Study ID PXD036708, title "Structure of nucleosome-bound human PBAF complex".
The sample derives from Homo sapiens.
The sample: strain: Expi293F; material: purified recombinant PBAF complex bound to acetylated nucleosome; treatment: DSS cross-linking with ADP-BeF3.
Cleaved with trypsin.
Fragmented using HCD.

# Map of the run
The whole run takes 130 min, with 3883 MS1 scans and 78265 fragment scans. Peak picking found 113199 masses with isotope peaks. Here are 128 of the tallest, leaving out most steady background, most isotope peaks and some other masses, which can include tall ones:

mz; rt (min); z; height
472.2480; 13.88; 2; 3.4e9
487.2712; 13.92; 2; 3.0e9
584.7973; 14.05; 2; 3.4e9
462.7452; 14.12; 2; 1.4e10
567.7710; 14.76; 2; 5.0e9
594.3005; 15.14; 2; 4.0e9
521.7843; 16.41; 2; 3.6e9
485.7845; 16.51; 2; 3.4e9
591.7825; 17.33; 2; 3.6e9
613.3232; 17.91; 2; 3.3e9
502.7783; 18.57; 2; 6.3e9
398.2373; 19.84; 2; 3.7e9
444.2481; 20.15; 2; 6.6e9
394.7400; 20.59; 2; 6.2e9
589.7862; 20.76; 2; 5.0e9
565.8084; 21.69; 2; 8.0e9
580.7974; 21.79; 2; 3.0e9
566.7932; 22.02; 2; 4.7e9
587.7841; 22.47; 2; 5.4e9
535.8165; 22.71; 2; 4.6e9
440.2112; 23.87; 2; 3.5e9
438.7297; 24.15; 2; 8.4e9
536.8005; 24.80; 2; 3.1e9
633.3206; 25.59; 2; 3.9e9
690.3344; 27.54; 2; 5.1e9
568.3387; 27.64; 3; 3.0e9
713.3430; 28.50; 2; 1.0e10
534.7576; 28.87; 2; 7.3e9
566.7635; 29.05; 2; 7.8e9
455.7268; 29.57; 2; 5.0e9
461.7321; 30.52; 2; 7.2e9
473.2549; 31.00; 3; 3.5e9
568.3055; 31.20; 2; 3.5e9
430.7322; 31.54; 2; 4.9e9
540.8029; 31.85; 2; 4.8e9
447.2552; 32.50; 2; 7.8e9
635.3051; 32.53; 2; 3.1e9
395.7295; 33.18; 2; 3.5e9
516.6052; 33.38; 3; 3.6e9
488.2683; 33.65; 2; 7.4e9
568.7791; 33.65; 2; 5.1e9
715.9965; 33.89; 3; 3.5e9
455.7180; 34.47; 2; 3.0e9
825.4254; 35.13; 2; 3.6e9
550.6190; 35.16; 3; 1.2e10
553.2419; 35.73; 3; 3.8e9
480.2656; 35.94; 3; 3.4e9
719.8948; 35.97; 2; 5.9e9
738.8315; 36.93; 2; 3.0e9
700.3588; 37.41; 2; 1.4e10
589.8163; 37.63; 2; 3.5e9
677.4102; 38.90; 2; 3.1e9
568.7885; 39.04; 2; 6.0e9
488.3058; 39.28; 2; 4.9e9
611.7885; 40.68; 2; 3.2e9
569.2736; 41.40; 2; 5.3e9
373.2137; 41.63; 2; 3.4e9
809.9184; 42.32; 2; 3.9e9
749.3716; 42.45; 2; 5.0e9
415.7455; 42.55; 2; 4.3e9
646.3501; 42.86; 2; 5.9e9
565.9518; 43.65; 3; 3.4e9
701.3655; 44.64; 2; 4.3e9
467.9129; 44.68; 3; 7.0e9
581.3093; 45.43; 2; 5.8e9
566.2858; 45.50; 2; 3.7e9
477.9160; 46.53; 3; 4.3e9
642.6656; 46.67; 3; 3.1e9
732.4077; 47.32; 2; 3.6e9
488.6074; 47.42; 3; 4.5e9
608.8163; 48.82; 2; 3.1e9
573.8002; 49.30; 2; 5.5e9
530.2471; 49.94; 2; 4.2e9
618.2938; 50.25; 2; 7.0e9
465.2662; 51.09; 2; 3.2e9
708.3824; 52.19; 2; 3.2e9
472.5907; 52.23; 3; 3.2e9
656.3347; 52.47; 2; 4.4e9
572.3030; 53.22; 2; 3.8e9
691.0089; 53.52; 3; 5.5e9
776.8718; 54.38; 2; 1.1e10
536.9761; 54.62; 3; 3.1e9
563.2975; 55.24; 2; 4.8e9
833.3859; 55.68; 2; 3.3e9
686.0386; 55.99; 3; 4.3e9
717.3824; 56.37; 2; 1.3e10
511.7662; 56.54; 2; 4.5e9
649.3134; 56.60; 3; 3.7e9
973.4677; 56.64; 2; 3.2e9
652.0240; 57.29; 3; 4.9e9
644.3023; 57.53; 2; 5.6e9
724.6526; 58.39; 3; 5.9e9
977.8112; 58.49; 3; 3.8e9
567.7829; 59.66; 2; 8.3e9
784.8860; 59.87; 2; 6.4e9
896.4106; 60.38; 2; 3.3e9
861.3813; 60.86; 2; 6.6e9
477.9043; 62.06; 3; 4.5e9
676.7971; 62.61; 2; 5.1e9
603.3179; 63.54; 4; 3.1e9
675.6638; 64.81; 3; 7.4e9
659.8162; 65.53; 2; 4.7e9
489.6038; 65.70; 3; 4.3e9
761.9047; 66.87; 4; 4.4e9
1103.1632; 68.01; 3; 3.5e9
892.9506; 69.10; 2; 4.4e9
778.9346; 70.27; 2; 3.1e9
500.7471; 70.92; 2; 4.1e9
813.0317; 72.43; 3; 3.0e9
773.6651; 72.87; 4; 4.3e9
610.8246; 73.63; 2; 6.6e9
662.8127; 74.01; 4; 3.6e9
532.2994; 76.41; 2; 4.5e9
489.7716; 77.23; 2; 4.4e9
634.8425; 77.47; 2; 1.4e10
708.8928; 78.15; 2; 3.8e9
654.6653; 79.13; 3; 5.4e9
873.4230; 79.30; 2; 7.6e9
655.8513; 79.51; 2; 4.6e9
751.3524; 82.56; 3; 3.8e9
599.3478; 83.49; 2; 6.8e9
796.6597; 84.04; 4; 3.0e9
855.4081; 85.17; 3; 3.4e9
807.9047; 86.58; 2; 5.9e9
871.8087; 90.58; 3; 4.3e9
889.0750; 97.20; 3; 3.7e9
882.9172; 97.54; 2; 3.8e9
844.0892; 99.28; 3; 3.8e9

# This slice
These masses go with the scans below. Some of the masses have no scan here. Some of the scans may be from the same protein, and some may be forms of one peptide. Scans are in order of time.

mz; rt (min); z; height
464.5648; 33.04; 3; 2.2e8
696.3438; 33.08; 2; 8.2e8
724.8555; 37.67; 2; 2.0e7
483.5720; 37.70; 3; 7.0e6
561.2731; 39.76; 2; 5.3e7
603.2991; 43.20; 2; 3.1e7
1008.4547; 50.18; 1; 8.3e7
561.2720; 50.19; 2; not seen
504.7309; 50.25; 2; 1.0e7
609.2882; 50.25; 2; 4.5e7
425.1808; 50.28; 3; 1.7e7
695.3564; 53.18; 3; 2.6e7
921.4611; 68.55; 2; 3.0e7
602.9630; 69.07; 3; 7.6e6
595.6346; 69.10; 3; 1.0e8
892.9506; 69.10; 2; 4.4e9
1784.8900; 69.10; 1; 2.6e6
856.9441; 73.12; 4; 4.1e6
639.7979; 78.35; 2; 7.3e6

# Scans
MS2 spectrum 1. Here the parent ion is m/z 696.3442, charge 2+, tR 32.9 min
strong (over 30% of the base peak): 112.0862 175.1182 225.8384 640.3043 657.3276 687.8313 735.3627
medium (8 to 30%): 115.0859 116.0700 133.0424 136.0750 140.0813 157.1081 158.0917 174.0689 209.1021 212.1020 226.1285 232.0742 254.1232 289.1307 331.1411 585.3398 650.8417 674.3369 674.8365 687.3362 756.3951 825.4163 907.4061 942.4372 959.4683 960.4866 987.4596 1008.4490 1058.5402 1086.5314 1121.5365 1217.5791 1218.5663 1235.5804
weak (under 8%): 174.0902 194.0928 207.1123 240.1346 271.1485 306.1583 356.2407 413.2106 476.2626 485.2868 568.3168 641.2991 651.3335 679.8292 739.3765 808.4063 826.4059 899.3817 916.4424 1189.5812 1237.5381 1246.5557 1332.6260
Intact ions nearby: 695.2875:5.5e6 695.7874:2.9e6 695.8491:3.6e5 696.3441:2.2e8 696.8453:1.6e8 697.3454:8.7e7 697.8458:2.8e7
What it could be:
1. RNLTGDVC[+57.0215]AVMR [confident]
Explained peaks:
  112.0862 imm. R-NH3
  133.0424 imm. C(cam)
  157.1081 y(1)-H2O
  158.0917 y(1)-NH3
  175.1182 y(1)
  232.0742 int(C[+57.0215]A)
  254.1232 b(2)-NH3
  271.1485 b(2)
  289.1307 y(2)-NH3
  306.1583 y(2)
  331.1411 int(VC[+57.0215]A)
  356.2407 a(3)
  476.2626 y(4)
  485.2868 b(4)
  640.3043 b(6)-NH3
  657.3276 b(6)
  687.3362 p-H2O^2
  687.8313 p-NH3^2
  735.3627 y(6)
  739.3765 b(7)-NH3
  756.3951 b(7)
  907.4061 y(8)
  959.4683 a(9)
  987.4596 b(9)
  1008.4490 y(9)
  1058.5402 a(10)
  1086.5314 b(10)
  1121.5365 y(10)
  1189.5812 a(11)
  1217.5791 b(11)
  1218.5663 y(11)-NH3
  1235.5804 y(11)

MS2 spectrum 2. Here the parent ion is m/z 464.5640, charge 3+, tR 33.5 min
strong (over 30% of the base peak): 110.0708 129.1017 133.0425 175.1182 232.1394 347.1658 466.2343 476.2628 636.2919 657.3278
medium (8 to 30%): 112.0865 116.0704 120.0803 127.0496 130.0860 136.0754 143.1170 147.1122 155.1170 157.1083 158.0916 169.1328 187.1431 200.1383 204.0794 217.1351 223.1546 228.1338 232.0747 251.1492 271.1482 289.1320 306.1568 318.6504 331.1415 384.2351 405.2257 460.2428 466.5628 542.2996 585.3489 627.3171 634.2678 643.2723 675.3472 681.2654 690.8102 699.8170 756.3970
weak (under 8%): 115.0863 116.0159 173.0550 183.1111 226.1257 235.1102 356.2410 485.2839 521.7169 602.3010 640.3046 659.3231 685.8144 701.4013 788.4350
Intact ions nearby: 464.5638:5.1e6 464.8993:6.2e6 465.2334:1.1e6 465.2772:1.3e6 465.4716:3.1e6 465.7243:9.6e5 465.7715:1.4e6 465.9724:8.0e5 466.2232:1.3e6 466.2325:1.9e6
The same neutral mass as scan 1, at another charge. Recurring here: that scan's b(2), b(4), b(6), b(7), y(1), y(2) and y(4).
What it could be:
1. RNLTGDVC[+57.0215]AVMR [confident]
Explained peaks:
  112.0865 imm. R-NH3
  133.0425 imm. C(cam)
  157.1083 y(1)-H2O
  158.0916 y(1)-NH3
  175.1182 y(1)
  271.1482 b(2)
  289.1320 y(2)-NH3
  306.1568 y(2)
  318.6504 y(5)^2
  331.1415 int(VC[+57.0215]A)
  356.2410 a(3)
  384.2351 b(3)
  405.2257 y(3)
  476.2628 y(4)
  485.2839 b(4)
  542.2996 b(5)
  636.2919 y(5)
  640.3046 b(6)-NH3
  657.3278 b(6)
  756.3970 b(7)

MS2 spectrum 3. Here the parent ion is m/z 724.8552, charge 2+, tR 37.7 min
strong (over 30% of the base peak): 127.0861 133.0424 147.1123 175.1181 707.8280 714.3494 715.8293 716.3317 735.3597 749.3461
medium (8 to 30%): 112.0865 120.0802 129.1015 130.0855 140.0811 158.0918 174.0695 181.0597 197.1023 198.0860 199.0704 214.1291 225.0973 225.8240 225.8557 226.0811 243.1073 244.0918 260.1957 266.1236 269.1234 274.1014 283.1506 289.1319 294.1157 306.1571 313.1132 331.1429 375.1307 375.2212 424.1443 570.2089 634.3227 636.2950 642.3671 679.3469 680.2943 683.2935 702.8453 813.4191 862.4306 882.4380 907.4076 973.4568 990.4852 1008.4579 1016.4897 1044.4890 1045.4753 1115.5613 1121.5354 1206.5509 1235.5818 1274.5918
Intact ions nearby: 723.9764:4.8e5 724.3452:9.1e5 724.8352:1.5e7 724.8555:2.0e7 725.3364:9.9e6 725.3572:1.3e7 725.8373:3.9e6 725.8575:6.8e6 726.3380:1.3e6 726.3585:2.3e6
Against scan 1, the neutral mass is about 57.02 Da heavier. Shared peaks include that scan's y(1), y(2), y(6), y(8), y(9), y(10) and y(11). Shifted by that mass: scan 1's b(6) to 714.3494, b(7) to 813.4191, b(9) to 1044.4890, b(11) to 1274.5918.
What it could be:
1. [+57.0215]-RNLTGDVC[+57.0215]AVMR [fairly confident]
Explained peaks:
  112.0865 imm. R-NH3
  133.0424 imm. C(cam)
  158.0918 y(1)-NH3
  175.1181 y(1)
  214.1291 b(1)
  274.1014 int(TGD)
  289.1319 y(2)-NH3
  306.1571 y(2)
  331.1429 int(VC[+57.0215]A)
  375.1307 int(DVC[+57.0215])
  636.2950 y(5)
  714.3494 b(6)
  735.3597 y(6)
  813.4191 b(7)
  907.4076 y(8)
  973.4568 b(8)
  1008.4579 y(9)
  1016.4897 a(9)
  1044.4890 b(9)
  1121.5354 y(10)
  1235.5818 y(11)
  1274.5918 b(11)

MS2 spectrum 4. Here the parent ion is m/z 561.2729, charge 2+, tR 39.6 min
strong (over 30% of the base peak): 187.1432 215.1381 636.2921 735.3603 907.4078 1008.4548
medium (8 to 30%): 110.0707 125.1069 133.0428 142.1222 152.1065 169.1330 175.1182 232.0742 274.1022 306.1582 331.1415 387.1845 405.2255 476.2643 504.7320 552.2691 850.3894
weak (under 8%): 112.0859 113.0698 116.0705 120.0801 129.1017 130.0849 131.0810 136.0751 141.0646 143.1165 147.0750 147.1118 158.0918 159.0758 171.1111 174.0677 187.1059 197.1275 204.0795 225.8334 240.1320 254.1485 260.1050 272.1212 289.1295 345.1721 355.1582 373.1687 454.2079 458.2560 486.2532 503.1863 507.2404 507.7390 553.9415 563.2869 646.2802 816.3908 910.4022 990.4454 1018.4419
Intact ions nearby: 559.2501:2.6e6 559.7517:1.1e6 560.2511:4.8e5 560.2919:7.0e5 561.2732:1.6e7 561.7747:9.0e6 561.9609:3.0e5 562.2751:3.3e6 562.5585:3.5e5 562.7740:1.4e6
Against scan 2, this peptide measures about 270.14 Da lighter. The peaks in common include scan 2's y(1), y(2), y(3), y(4) and y(5). Shifted by that mass: scan 2's b(4) to 215.1381 (b(2) here), b(6) to 387.1845 (b(4) here), b(7) to 486.2532 (b(5) here).
What it could be:
1. LTGDVC[+57.0215]AVMR [confident]
Explained peaks:
  112.0859 imm. R-NH3
  131.0810 int(TG-CO)
  133.0428 imm. C(cam)
  141.0646 int(TG-H2O)
  143.1165 int(AV-CO)
  158.0918 y(1)-NH3
  159.0758 int(TG)
  171.1111 int(AV)
  175.1182 y(1)
  187.1432 a(2)
  197.1275 b(2)-H2O
  204.0795 int(C[+57.0215]A-CO)
  215.1381 b(2)
  232.0742 int(C[+57.0215]A)
  254.1485 b(3)-H2O
  260.1050 int(VC[+57.0215])
  272.1212 int(GDV)
  274.1022 int(TGD)
  289.1295 y(2)-NH3
  306.1582 y(2)
  331.1415 int(VC[+57.0215]A)
  373.1687 int(TGDV)
  387.1845 b(4)
  405.2255 y(3)
  454.2079 y(8)^2
  458.2560 y(4)-H2O
  476.2643 y(4)
  486.2532 b(5)
  504.7320 y(9)^2
  552.2691 p-H2O^2
  636.2921 y(5)
  646.2802 b(6)
  735.3603 y(6)
  816.3908 b(8)
  850.3894 y(7)
  907.4078 y(8)
  990.4454 y(9)-H2O
  1008.4548 y(9)

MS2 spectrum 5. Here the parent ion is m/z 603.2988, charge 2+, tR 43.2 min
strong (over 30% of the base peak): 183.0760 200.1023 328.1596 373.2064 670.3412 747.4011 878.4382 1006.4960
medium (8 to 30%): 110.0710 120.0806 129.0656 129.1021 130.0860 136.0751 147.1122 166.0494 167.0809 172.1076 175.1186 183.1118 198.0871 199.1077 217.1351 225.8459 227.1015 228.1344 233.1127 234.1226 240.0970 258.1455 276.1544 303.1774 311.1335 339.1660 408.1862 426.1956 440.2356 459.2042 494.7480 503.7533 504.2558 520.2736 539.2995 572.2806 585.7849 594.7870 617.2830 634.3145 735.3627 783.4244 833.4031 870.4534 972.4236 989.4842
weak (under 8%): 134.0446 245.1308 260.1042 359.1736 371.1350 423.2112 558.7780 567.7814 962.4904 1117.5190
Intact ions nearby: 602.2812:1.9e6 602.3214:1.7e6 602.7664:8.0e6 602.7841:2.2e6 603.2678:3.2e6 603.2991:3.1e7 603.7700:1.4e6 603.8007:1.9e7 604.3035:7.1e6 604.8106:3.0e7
What it could be:
1. AQQMLNFPEK [confident]
Explained peaks:
  120.0806 imm. F
  129.1021 y(1)-H2O
  130.0860 y(1)-NH3
  147.1122 y(1)
  172.1076 a(2)
  183.0760 b(2)-NH3
  199.1077 int(PE-CO)
  200.1023 b(2)
  217.1351 int(ML-CO)
  227.1015 int(PE)
  228.1344 int(LN)
  245.1308 int(ML)
  258.1455 y(2)-H2O
  260.1042 int(QM)
  276.1544 y(2)
  311.1335 b(3)-NH3
  328.1596 b(3)
  359.1736 int(MLN)
  373.2064 y(3)
  459.2042 b(4)
  494.7480 y(8)-H2O^2
  503.7533 y(8)^2
  504.2558 y(8)^2 isotope
  520.2736 y(4)
  558.7780 y(9)-H2O^2
  567.7814 y(9)^2
  572.2806 b(5)
  594.7870 p-NH3^2
  634.3145 y(5)
  747.4011 y(6)
  878.4382 y(7)
  1006.4960 y(8)
  1117.5190 y(9)-NH3

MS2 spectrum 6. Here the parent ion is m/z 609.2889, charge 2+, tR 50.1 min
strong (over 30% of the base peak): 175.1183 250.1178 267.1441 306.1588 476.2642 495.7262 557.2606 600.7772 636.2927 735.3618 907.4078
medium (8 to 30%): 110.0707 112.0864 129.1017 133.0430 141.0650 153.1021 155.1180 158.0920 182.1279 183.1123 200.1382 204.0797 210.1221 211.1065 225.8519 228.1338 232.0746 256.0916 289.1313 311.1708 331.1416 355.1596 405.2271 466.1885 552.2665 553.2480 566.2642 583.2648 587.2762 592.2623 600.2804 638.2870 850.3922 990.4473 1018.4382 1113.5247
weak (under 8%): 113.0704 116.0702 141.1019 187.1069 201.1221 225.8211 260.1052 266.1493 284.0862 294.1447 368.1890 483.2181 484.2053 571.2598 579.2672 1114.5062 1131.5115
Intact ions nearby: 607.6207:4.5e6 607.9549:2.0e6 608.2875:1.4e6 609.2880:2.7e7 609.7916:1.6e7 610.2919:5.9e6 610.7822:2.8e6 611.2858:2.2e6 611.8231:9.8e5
Relative to scan 4, this peptide measures about 96.03 Da heavier. Shared peaks include scan 4's y(1), y(2), y(3), y(4), y(5), y(6), y(7) and y(8). Shifted by that mass: scan 4's b(2) to 311.1708 (b(3) here), b(4) to 483.2181 (b(5) here).
What it could be:
1. NLT[-18.0106]GDVC[+57.0215]AVMR [fairly confident]
Explained peaks:
  112.0864 imm. R-NH3
  113.0704 int(T[-18.0106]G-CO)
  133.0430 imm. C(cam)
  141.0650 int(T[-18.0106]G)
  158.0920 y(1)-NH3
  175.1183 y(1)
  200.1382 a(2)
  204.0797 int(C[+57.0215]A-CO)
  210.1221 b(2)-H2O
  211.1065 b(2)-NH3
  228.1338 b(2)
  232.0746 int(C[+57.0215]A)
  256.0916 int(T[-18.0106]GD)
  260.1052 int(VC[+57.0215])
  289.1313 y(2)-NH3
  294.1447 b(3)-NH3
  306.1588 y(2)
  311.1708 b(3)
  331.1416 int(VC[+57.0215]A)
  355.1596 int(T[-18.0106]GDV)
  368.1890 b(4)
  405.2271 y(3)
  466.1885 b(5)-NH3
  476.2642 y(4)
  483.2181 b(5)
  495.7262 y(9)^2
  552.2665 y(10)^2
  600.2804 p-H2O^2
  600.7772 p-NH3^2
  636.2927 y(5)
  735.3618 y(6)
  850.3922 y(7)
  907.4078 y(8)
  990.4473 y(9)

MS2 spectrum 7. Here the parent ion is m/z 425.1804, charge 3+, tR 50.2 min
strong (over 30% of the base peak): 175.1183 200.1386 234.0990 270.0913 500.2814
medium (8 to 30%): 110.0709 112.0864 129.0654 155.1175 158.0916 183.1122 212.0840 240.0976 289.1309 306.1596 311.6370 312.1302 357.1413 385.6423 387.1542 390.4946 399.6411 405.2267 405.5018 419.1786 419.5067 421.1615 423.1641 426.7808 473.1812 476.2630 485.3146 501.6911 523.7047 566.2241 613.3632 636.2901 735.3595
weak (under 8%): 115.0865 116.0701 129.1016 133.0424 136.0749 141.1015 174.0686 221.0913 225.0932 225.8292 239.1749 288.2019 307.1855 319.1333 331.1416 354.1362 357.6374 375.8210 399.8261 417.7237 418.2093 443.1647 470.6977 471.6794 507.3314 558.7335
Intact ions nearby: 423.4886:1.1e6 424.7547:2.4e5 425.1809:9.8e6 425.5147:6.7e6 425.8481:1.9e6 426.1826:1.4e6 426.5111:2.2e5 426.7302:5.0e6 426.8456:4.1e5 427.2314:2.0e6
Relative to scan 6, this peptide measures about 55.96 Da heavier. Recurring here: that scan's y(1), y(2), y(3), y(4), y(5) and y(6). Shifted by that mass, divided by the ion's charge: that scan's y(9)^2 to 523.7047.
What it could be:
1. NLTGDVC[+57.0215]AVMR with a calcium ion in place of two protons (+37.947 Da) (unlocalised) [fairly confident]
Explained peaks:
  112.0864 imm. R-NH3
  133.0424 imm. C(cam)
  158.0916 y(1)-NH3
  175.1183 y(1)
  200.1386 a(2)
  289.1309 y(2)-NH3
  306.1596 y(2)
  331.1416 int(VC[+57.0215]A)
  405.2267 y(3)
  419.1786 p-H2O^3
  419.5067 p-NH3^3
  473.1812 y(8)^2
  476.2630 y(4)
  523.7047 y(9)^2
  636.2901 y(5)
  735.3595 y(6)

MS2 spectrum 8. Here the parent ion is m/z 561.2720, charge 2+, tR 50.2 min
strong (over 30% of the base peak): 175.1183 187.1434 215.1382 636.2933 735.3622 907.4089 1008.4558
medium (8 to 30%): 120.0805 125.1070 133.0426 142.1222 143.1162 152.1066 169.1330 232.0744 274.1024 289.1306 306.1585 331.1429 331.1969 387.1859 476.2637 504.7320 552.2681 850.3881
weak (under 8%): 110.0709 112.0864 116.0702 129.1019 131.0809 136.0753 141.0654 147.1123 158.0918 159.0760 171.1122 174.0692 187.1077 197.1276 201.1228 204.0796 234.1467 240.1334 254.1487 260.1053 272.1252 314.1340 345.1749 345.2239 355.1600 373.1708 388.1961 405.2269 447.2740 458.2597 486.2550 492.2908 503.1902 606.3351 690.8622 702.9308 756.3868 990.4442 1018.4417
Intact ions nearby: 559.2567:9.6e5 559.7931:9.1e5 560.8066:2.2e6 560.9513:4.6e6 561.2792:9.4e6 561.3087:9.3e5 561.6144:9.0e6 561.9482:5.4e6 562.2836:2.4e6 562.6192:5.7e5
Same precursor as scan 4, but 11 min later. Shared peaks include scan 4's y(3), y(4), y(5), y(6), y(7), y(8), y(9) and y(9)^2.
What it could be:
1. LTGDVC[+57.0215]AVMR [confident]
Explained peaks:
  112.0864 imm. R-NH3
  131.0809 int(TG-CO)
  133.0426 imm. C(cam)
  141.0654 int(TG-H2O)
  143.1162 int(AV-CO)
  158.0918 y(1)-NH3
  159.0760 int(TG)
  171.1122 int(AV)
  175.1183 y(1)
  187.1434 a(2)
  197.1276 b(2)-H2O
  204.0796 int(C[+57.0215]A-CO)
  215.1382 b(2)
  232.0744 int(C[+57.0215]A)
  254.1487 b(3)-H2O
  260.1053 int(VC[+57.0215])
  272.1252 int(GDV)
  274.1024 int(TGD)
  289.1306 y(2)-NH3
  306.1585 y(2)
  331.1429 int(VC[+57.0215]A)
  373.1708 int(TGDV)
  387.1859 b(4)
  388.1961 y(3)-NH3
  405.2269 y(3)
  458.2597 a(5)
  476.2637 y(4)
  486.2550 b(5)
  504.7320 y(9)^2
  552.2681 p-H2O^2
  636.2933 y(5)
  735.3622 y(6)
  850.3881 y(7)
  907.4089 y(8)
  990.4442 y(9)-H2O
  1008.4558 y(9)

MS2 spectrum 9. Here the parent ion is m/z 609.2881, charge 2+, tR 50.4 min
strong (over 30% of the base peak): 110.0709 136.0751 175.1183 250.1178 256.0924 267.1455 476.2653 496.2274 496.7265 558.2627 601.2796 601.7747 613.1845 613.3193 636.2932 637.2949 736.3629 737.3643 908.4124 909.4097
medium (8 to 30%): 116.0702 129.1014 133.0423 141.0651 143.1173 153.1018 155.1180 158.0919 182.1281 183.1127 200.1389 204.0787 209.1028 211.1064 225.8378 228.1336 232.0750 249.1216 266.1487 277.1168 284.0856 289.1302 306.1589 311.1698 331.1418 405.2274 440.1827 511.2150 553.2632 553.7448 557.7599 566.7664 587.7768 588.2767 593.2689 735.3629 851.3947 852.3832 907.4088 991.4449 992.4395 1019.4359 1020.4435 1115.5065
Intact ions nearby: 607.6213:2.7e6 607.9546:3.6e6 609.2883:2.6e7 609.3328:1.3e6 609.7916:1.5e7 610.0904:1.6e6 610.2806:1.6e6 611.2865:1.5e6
The same precursor as scan 6 and at about the same time. Recurring here: scan 6's b(3), y(1), y(2), y(3), y(4), y(5), y(6) and y(8).
What it could be:
1. NLT[-18.0106]GDVC[+57.0215]AVMR [fairly confident]
Explained peaks:
  133.0423 imm. C(cam)
  158.0919 y(1)-NH3
  175.1183 y(1)
  200.1389 a(2)
  211.1064 b(2)-NH3
  228.1336 b(2)
  256.0924 int(T[-18.0106]GD)
  289.1302 y(2)-NH3
  306.1589 y(2)
  311.1698 b(3)
  331.1418 int(VC[+57.0215]A)
  405.2274 y(3)
  476.2653 y(4)
  636.2932 y(5)
  735.3629 y(6)
  907.4088 y(8)

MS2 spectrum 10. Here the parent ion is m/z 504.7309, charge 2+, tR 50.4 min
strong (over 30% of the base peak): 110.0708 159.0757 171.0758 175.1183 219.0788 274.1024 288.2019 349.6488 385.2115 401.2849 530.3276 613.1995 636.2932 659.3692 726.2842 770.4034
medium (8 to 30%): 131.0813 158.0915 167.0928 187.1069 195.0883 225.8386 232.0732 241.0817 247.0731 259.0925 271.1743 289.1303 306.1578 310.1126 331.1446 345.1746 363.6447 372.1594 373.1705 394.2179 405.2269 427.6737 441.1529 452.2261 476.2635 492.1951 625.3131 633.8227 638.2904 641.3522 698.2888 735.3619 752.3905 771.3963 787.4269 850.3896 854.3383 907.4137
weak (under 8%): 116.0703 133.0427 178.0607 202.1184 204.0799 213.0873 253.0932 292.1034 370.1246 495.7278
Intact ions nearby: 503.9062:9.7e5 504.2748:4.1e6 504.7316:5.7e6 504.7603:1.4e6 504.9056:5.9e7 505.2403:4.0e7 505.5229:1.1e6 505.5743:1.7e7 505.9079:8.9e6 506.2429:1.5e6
Relative to scan 8, this peptide measures about 113.08 Da lighter. Recurring here: that scan's y(1), y(2), y(3), y(4), y(5), y(6), y(7) and y(8). Shifted by that mass: that scan's b(4) to 274.1024 (b(3) here), b(5) to 373.1705 (b(4) here).
What it could be:
1. TGDVC[+57.0215]AVMR [confident]
Explained peaks:
  131.0813 a(2)
  133.0427 imm. C(cam)
  158.0915 y(1)-NH3
  159.0757 b(2)
  175.1183 y(1)
  274.1024 b(3)
  289.1303 y(2)-NH3
  306.1578 y(2)
  331.1446 int(VC[+57.0215]A)
  345.1746 a(4)
  373.1705 b(4)
  405.2269 y(3)
  476.2635 y(4)
  495.7278 p-H2O^2
  636.2932 y(5)
  735.3619 y(6)
  850.3896 y(7)
  907.4137 y(8)

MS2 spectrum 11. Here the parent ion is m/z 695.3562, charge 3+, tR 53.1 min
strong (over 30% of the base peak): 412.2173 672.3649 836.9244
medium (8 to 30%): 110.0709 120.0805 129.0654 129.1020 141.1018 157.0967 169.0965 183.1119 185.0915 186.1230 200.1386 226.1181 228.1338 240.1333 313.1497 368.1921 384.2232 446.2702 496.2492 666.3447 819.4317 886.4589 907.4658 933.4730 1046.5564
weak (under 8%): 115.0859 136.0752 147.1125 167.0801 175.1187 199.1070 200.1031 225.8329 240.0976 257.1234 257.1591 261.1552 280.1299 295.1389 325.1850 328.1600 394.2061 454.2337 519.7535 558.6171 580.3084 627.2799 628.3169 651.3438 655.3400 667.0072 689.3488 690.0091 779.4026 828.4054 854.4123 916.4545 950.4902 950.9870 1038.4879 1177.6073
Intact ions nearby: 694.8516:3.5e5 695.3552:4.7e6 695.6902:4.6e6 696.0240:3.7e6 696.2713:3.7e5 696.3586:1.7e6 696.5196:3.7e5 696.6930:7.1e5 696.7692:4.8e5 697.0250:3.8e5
What it could be:
1. SPQVPAAQQMLNFPEK[+57.0215]NK [fairly confident]
Explained peaks:
  120.0805 imm. F
  129.1020 y(1)-H2O
  141.1018 int(PA-CO)
  147.1125 y(1)
  157.0967 a(2)
  167.0801 b(2)-H2O
  169.0965 int(PA)
  185.0915 b(2)
  200.1031 int(AQ)
  200.1386 int(QV-CO)
  226.1181 int(PQ)
  228.1338 int(QV)
  240.1333 int(PAA)
  257.1234 int(QQ)
  261.1552 y(2)
  295.1389 b(3)-H2O
  313.1497 b(3)
  325.1850 int(PQV)
  328.1600 int(AQQ)
  368.1921 int(PAAQ)
  384.2232 a(4)
  394.2061 b(4)-H2O
  412.2173 b(4)
  446.2702 y(3)
  496.2492 int(PAAQQ)
  580.3084 b(6)
  651.3438 b(7)
  655.3400 y(5)-NH3
  666.3447 y(17)^3
  672.3649 y(5)
  689.3488 p-H2O^3
  779.4026 b(8)
  819.4317 y(6)
  828.4054 y(14)-NH3^2
  836.9244 y(14)^2
  886.4589 y(15)^2
  907.4658 b(9)
  916.4545 y(7)-NH3
  933.4730 y(7)
  950.4902 y(16)^2
  950.9870 y(16)^2 isotope
  1046.5564 y(8)
  1177.6073 y(9)

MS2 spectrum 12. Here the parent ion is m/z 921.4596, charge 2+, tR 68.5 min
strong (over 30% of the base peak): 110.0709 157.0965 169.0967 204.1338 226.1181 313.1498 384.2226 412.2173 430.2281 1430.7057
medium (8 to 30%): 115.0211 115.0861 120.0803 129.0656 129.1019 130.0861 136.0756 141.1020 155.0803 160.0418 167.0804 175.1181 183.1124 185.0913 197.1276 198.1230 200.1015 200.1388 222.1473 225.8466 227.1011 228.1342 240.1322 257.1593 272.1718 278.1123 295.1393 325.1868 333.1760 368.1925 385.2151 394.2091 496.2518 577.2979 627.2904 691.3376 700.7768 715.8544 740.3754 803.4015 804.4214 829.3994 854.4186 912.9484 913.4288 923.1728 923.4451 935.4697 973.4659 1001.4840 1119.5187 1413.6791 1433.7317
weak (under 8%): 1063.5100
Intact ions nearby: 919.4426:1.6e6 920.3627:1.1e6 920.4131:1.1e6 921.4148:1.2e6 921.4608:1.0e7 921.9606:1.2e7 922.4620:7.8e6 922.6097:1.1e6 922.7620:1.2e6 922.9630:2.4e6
Compared with scan 11, the neutral mass is about 242.14 Da lighter. Recurring here: that scan's b(2), b(3) and b(4). Shifted by that mass: that scan's y(5) to 430.2281 (y(3) here), y(6) to 577.2979 (y(4) here), y(7) to 691.3376 (y(5) here), y(8) to 804.4214 (y(6) here), y(9) to 935.4697 (y(7) here).
What it could be:
1. SPQVPAAQQMLNFPE[+57.0215]K [tentative]
2. SPQVPAAQQMLNFPEK[+57.0215] [doubtful]
The fragments leave the site open.
Explained peaks, taking the likeliest candidate:
  120.0803 imm. F
  129.1019 y(1)-H2O
  130.0861 y(1)-NH3
  141.1020 int(PA-CO)
  157.0965 a(2)
  167.0804 b(2)-H2O
  169.0967 int(PA)
  185.0913 b(2)
  197.1276 int(VP)
  198.1230 int(PQ-CO)
  200.1015 int(AQ)
  200.1388 int(QV-CO)
  226.1181 int(PQ)
  228.1342 int(QV)
  240.1322 int(PAA)
  295.1393 b(3)-H2O
  313.1498 b(3)
  325.1868 int(PQV)
  333.1760 y(2)
  368.1925 int(PAAQ)
  384.2226 a(4)
  394.2091 b(4)-H2O
  412.2173 b(4)
  430.2281 y(3)
  496.2518 int(PAAQQ)
  577.2979 y(4)
  627.2904 int(PAAQQM)
  691.3376 y(5)
  715.8544 y(12)^2
  804.4214 y(6)
  912.9484 p-NH3^2
  935.4697 y(7)
  1063.5100 y(8)
  1413.6791 y(12)-NH3
  1430.7057 y(12)

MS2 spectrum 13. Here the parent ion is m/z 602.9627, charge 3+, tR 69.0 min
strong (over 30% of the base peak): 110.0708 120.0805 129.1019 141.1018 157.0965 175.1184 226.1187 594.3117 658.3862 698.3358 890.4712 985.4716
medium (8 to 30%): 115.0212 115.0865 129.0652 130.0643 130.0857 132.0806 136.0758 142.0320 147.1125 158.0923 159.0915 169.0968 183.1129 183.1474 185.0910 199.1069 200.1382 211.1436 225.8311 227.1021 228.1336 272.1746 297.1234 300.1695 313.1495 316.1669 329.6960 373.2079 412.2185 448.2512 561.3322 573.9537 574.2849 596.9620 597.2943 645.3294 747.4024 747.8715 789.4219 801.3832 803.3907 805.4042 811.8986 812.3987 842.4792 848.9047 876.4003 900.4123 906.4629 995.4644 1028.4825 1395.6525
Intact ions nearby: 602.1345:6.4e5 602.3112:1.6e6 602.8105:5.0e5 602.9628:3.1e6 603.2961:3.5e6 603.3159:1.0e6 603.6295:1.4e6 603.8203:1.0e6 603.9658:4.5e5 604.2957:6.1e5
What it could be: no reliable match

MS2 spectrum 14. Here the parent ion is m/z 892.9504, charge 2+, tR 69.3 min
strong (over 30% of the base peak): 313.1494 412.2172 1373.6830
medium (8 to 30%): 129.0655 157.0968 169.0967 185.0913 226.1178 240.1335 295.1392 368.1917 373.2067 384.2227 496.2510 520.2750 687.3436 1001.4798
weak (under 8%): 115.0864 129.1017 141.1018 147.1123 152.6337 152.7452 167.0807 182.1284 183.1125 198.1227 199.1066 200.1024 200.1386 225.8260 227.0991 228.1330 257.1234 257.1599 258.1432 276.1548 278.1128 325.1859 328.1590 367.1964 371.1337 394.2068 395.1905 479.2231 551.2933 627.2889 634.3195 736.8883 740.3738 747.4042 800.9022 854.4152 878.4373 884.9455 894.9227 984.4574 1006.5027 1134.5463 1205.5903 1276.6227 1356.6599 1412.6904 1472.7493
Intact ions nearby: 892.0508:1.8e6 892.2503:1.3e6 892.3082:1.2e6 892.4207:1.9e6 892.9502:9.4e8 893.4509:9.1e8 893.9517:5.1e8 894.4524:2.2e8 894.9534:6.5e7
Against scan 11, this peptide measures about 299.16 Da lighter. The peaks in common include scan 11's b(2), b(3), b(4) and y(1). Shifted by that mass: that scan's y(5) to 373.2067 (y(3) here), y(6) to 520.2750 (y(4) here), y(7) to 634.3195 (y(5) here), y(8) to 747.4042 (y(6) here), y(9) to 878.4373 (y(7) here).
What it could be:
1. SPQVPAAQQMLNFPEK [confident]
Explained peaks:
  129.1017 y(1)-H2O
  141.1018 int(PA-CO)
  147.1123 y(1)
  157.0968 a(2)
  167.0807 b(2)-H2O
  169.0967 int(PA)
  185.0913 b(2)
  198.1227 int(PQ-CO)
  200.1024 int(AQ)
  200.1386 int(QV-CO)
  226.1178 int(PQ)
  228.1330 int(QV)
  240.1335 int(PAA)
  257.1234 int(QQ)
  258.1432 y(2)-H2O
  276.1548 y(2)
  295.1392 b(3)-H2O
  313.1494 b(3)
  325.1859 int(PQV)
  328.1590 int(AQQ)
  368.1917 int(PAAQ)
  373.2067 y(3)
  384.2227 a(4)
  394.2068 b(4)-H2O
  395.1905 b(4)-NH3
  412.2172 b(4)
  496.2510 int(PAAQQ)
  520.2750 y(4)
  627.2889 int(PAAQQM)
  634.3195 y(5)
  687.3436 y(12)^2
  736.8883 y(13)^2
  747.4042 y(6)
  800.9022 y(14)^2
  878.4373 y(7)
  1006.5027 y(8)
  1134.5463 y(9)
  1205.5903 y(10)
  1276.6227 y(11)
  1356.6599 y(12)-NH3
  1373.6830 y(12)
  1412.6904 b(13)
  1472.7493 y(13)

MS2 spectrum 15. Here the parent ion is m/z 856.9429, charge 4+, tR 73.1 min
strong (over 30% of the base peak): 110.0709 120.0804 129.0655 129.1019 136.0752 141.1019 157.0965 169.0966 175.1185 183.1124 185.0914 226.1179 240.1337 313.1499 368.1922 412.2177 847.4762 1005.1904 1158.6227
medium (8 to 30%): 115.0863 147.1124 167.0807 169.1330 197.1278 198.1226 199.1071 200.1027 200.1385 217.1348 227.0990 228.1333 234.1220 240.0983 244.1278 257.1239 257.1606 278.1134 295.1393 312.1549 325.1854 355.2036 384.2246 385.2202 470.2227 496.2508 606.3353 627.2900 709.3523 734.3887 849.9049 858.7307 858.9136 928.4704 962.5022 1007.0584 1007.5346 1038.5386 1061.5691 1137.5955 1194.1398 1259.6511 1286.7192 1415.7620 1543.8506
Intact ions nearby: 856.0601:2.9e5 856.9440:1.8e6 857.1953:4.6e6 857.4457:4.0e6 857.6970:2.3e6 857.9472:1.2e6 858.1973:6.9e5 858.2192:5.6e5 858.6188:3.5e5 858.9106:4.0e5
Compared with scan 11, this peptide measures about 1340.70 Da heavier. Shared peaks include scan 11's b(2), b(3) and b(4).
What it could be:
1. SPQVPAAQQMLN[+0.9840]FPEKNKEKPVDLQNFGLR [tentative]
2. SPQVPAAQQMLNFPEKN[+0.9840]KEKPVDLQNFGLR [doubtful]
The fragments leave the site open.
Explained peaks, taking the likeliest candidate:
  120.0804 imm. F
  141.1019 int(PA-CO)
  157.0965 a(2)
  167.0807 b(2)-H2O
  169.0966 int(PA)
  169.1330 int(VP-CO)
  175.1185 y(1)
  185.0914 b(2)
  197.1278 int(VP)
  198.1226 int(PQ-CO)
  200.1027 int(AQ)
  200.1385 int(QV-CO)
  226.1179 int(PQ)
  228.1333 int(QV)
  240.1337 int(PAA)
  257.1239 int(QQ)
  295.1393 b(3)-H2O
  312.1549 int(PVD)
  313.1499 b(3)
  325.1854 int(PQV)
  368.1922 int(PAAQ)
  384.2246 a(4)
  412.2177 b(4)
  496.2508 int(PAAQQ)
  606.3353 y(5)
  627.2900 int(PAAQQM)
  734.3887 y(6)
  847.4762 y(7)
  962.5022 y(8)
  1005.1904 y(26)^3
  1061.5691 y(9)
  1137.5955 y(19)^2
  1158.6227 y(10)
  1194.1398 y(20)^2
  1259.6511 y(21)^2
  1286.7192 y(11)
  1415.7620 y(12)
  1543.8506 y(13)

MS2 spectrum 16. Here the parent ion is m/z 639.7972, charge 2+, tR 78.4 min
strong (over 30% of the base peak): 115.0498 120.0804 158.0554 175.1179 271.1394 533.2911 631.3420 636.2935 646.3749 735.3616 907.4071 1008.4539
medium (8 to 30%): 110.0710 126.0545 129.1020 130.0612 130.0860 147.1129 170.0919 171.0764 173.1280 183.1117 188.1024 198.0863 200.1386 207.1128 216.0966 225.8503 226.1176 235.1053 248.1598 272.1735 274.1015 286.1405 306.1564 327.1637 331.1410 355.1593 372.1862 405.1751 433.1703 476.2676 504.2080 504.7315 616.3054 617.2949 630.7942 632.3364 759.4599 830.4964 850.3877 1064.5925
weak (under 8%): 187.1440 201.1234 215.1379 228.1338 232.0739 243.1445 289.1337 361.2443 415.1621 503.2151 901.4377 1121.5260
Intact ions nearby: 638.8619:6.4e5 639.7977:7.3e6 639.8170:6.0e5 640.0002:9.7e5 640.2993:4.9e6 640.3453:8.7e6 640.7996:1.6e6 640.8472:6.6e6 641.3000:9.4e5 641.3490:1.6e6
Relative to scan 7, this peptide measures about 5.06 Da heavier. Recurring here: scan 7's y(1), y(2), y(4), y(5) and y(6).
What it could be:
1. [+43.0058]-NLTGDVC[+57.0215]AVMR [fairly confident]
Explained peaks:
  130.0612 a(1)
  158.0554 b(1)
  175.1179 y(1)
  187.1440 int(LT-CO)
  215.1379 int(LT)
  232.0739 int(C[+57.0215]A)
  243.1445 a(2)
  271.1394 b(2)
  274.1015 int(TGD)
  289.1337 y(2)-NH3
  306.1564 y(2)
  331.1410 int(VC[+57.0215]A)
  355.1593 b(3)-NH3
  372.1862 b(3)
  476.2676 y(4)
  504.7315 y(9)^2
  630.7942 p-H2O^2
  636.2935 y(5)
  735.3616 y(6)
  850.3877 y(7)
  907.4071 y(8)
  1008.4539 y(9)

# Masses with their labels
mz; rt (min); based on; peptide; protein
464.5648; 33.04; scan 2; RNLTGDVC[+57.0215]AVMR; SMARCC1
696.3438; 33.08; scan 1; RNLTGDVC[+57.0215]AVMR; SMARCC1
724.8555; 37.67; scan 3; [+57.0215]-RNLTGDVC[+57.0215]AVMR; SMARCC1
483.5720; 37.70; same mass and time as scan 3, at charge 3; [+57.0215]-RNLTGDVC[+57.0215]AVMR; SMARCC1
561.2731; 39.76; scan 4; LTGDVC[+57.0215]AVMR; SMARCC1
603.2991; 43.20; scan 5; AQQMLNFPEK; SMARCC1
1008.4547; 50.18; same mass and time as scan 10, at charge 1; TGDVC[+57.0215]AVMR; SMARCC1
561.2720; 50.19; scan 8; LTGDVC[+57.0215]AVMR; SMARCC1
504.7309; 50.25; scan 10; TGDVC[+57.0215]AVMR; SMARCC1
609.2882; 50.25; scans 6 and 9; NLT[-18.0106]GDVC[+57.0215]AVMR; SMARCC1
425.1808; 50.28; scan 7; NLTGDVC[+57.0215]AVMR, carrying a calcium ion in place of two protons (+37.947 Da) at an undetermined site; SMARCC1
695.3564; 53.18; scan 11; SPQVPAAQQMLNFPEK[+57.0215]NK; SMARCC1
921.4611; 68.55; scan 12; SPQVPAAQQMLNFPE[+57.0215]K (uncertain); SMARCC1, if the peptide is right
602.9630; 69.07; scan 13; unknown; -
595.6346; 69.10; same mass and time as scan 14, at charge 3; SPQVPAAQQMLNFPEK; SMARCC1
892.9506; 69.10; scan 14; SPQVPAAQQMLNFPEK; SMARCC1
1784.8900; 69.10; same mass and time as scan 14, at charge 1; SPQVPAAQQMLNFPEK; SMARCC1
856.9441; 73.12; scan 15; SPQVPAAQQMLN[+0.9840]FPEKNKEKPVDLQNFGLR (site uncertain); SMARCC1
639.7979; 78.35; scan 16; [+43.0058]-NLTGDVC[+57.0215]AVMR; SMARCC1

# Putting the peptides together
- Scans 1, 2, 3, 4, 5, 6, 7, 8, 9, 10, 11, 14, 15 and 16: 8 peptides of SWI/SNF complex subunit SMARCC1 (SMARCC1, Q92922). These scans cover residues 513-524 and 573-602 of its 1105 residues. Scan 12 may belong here too.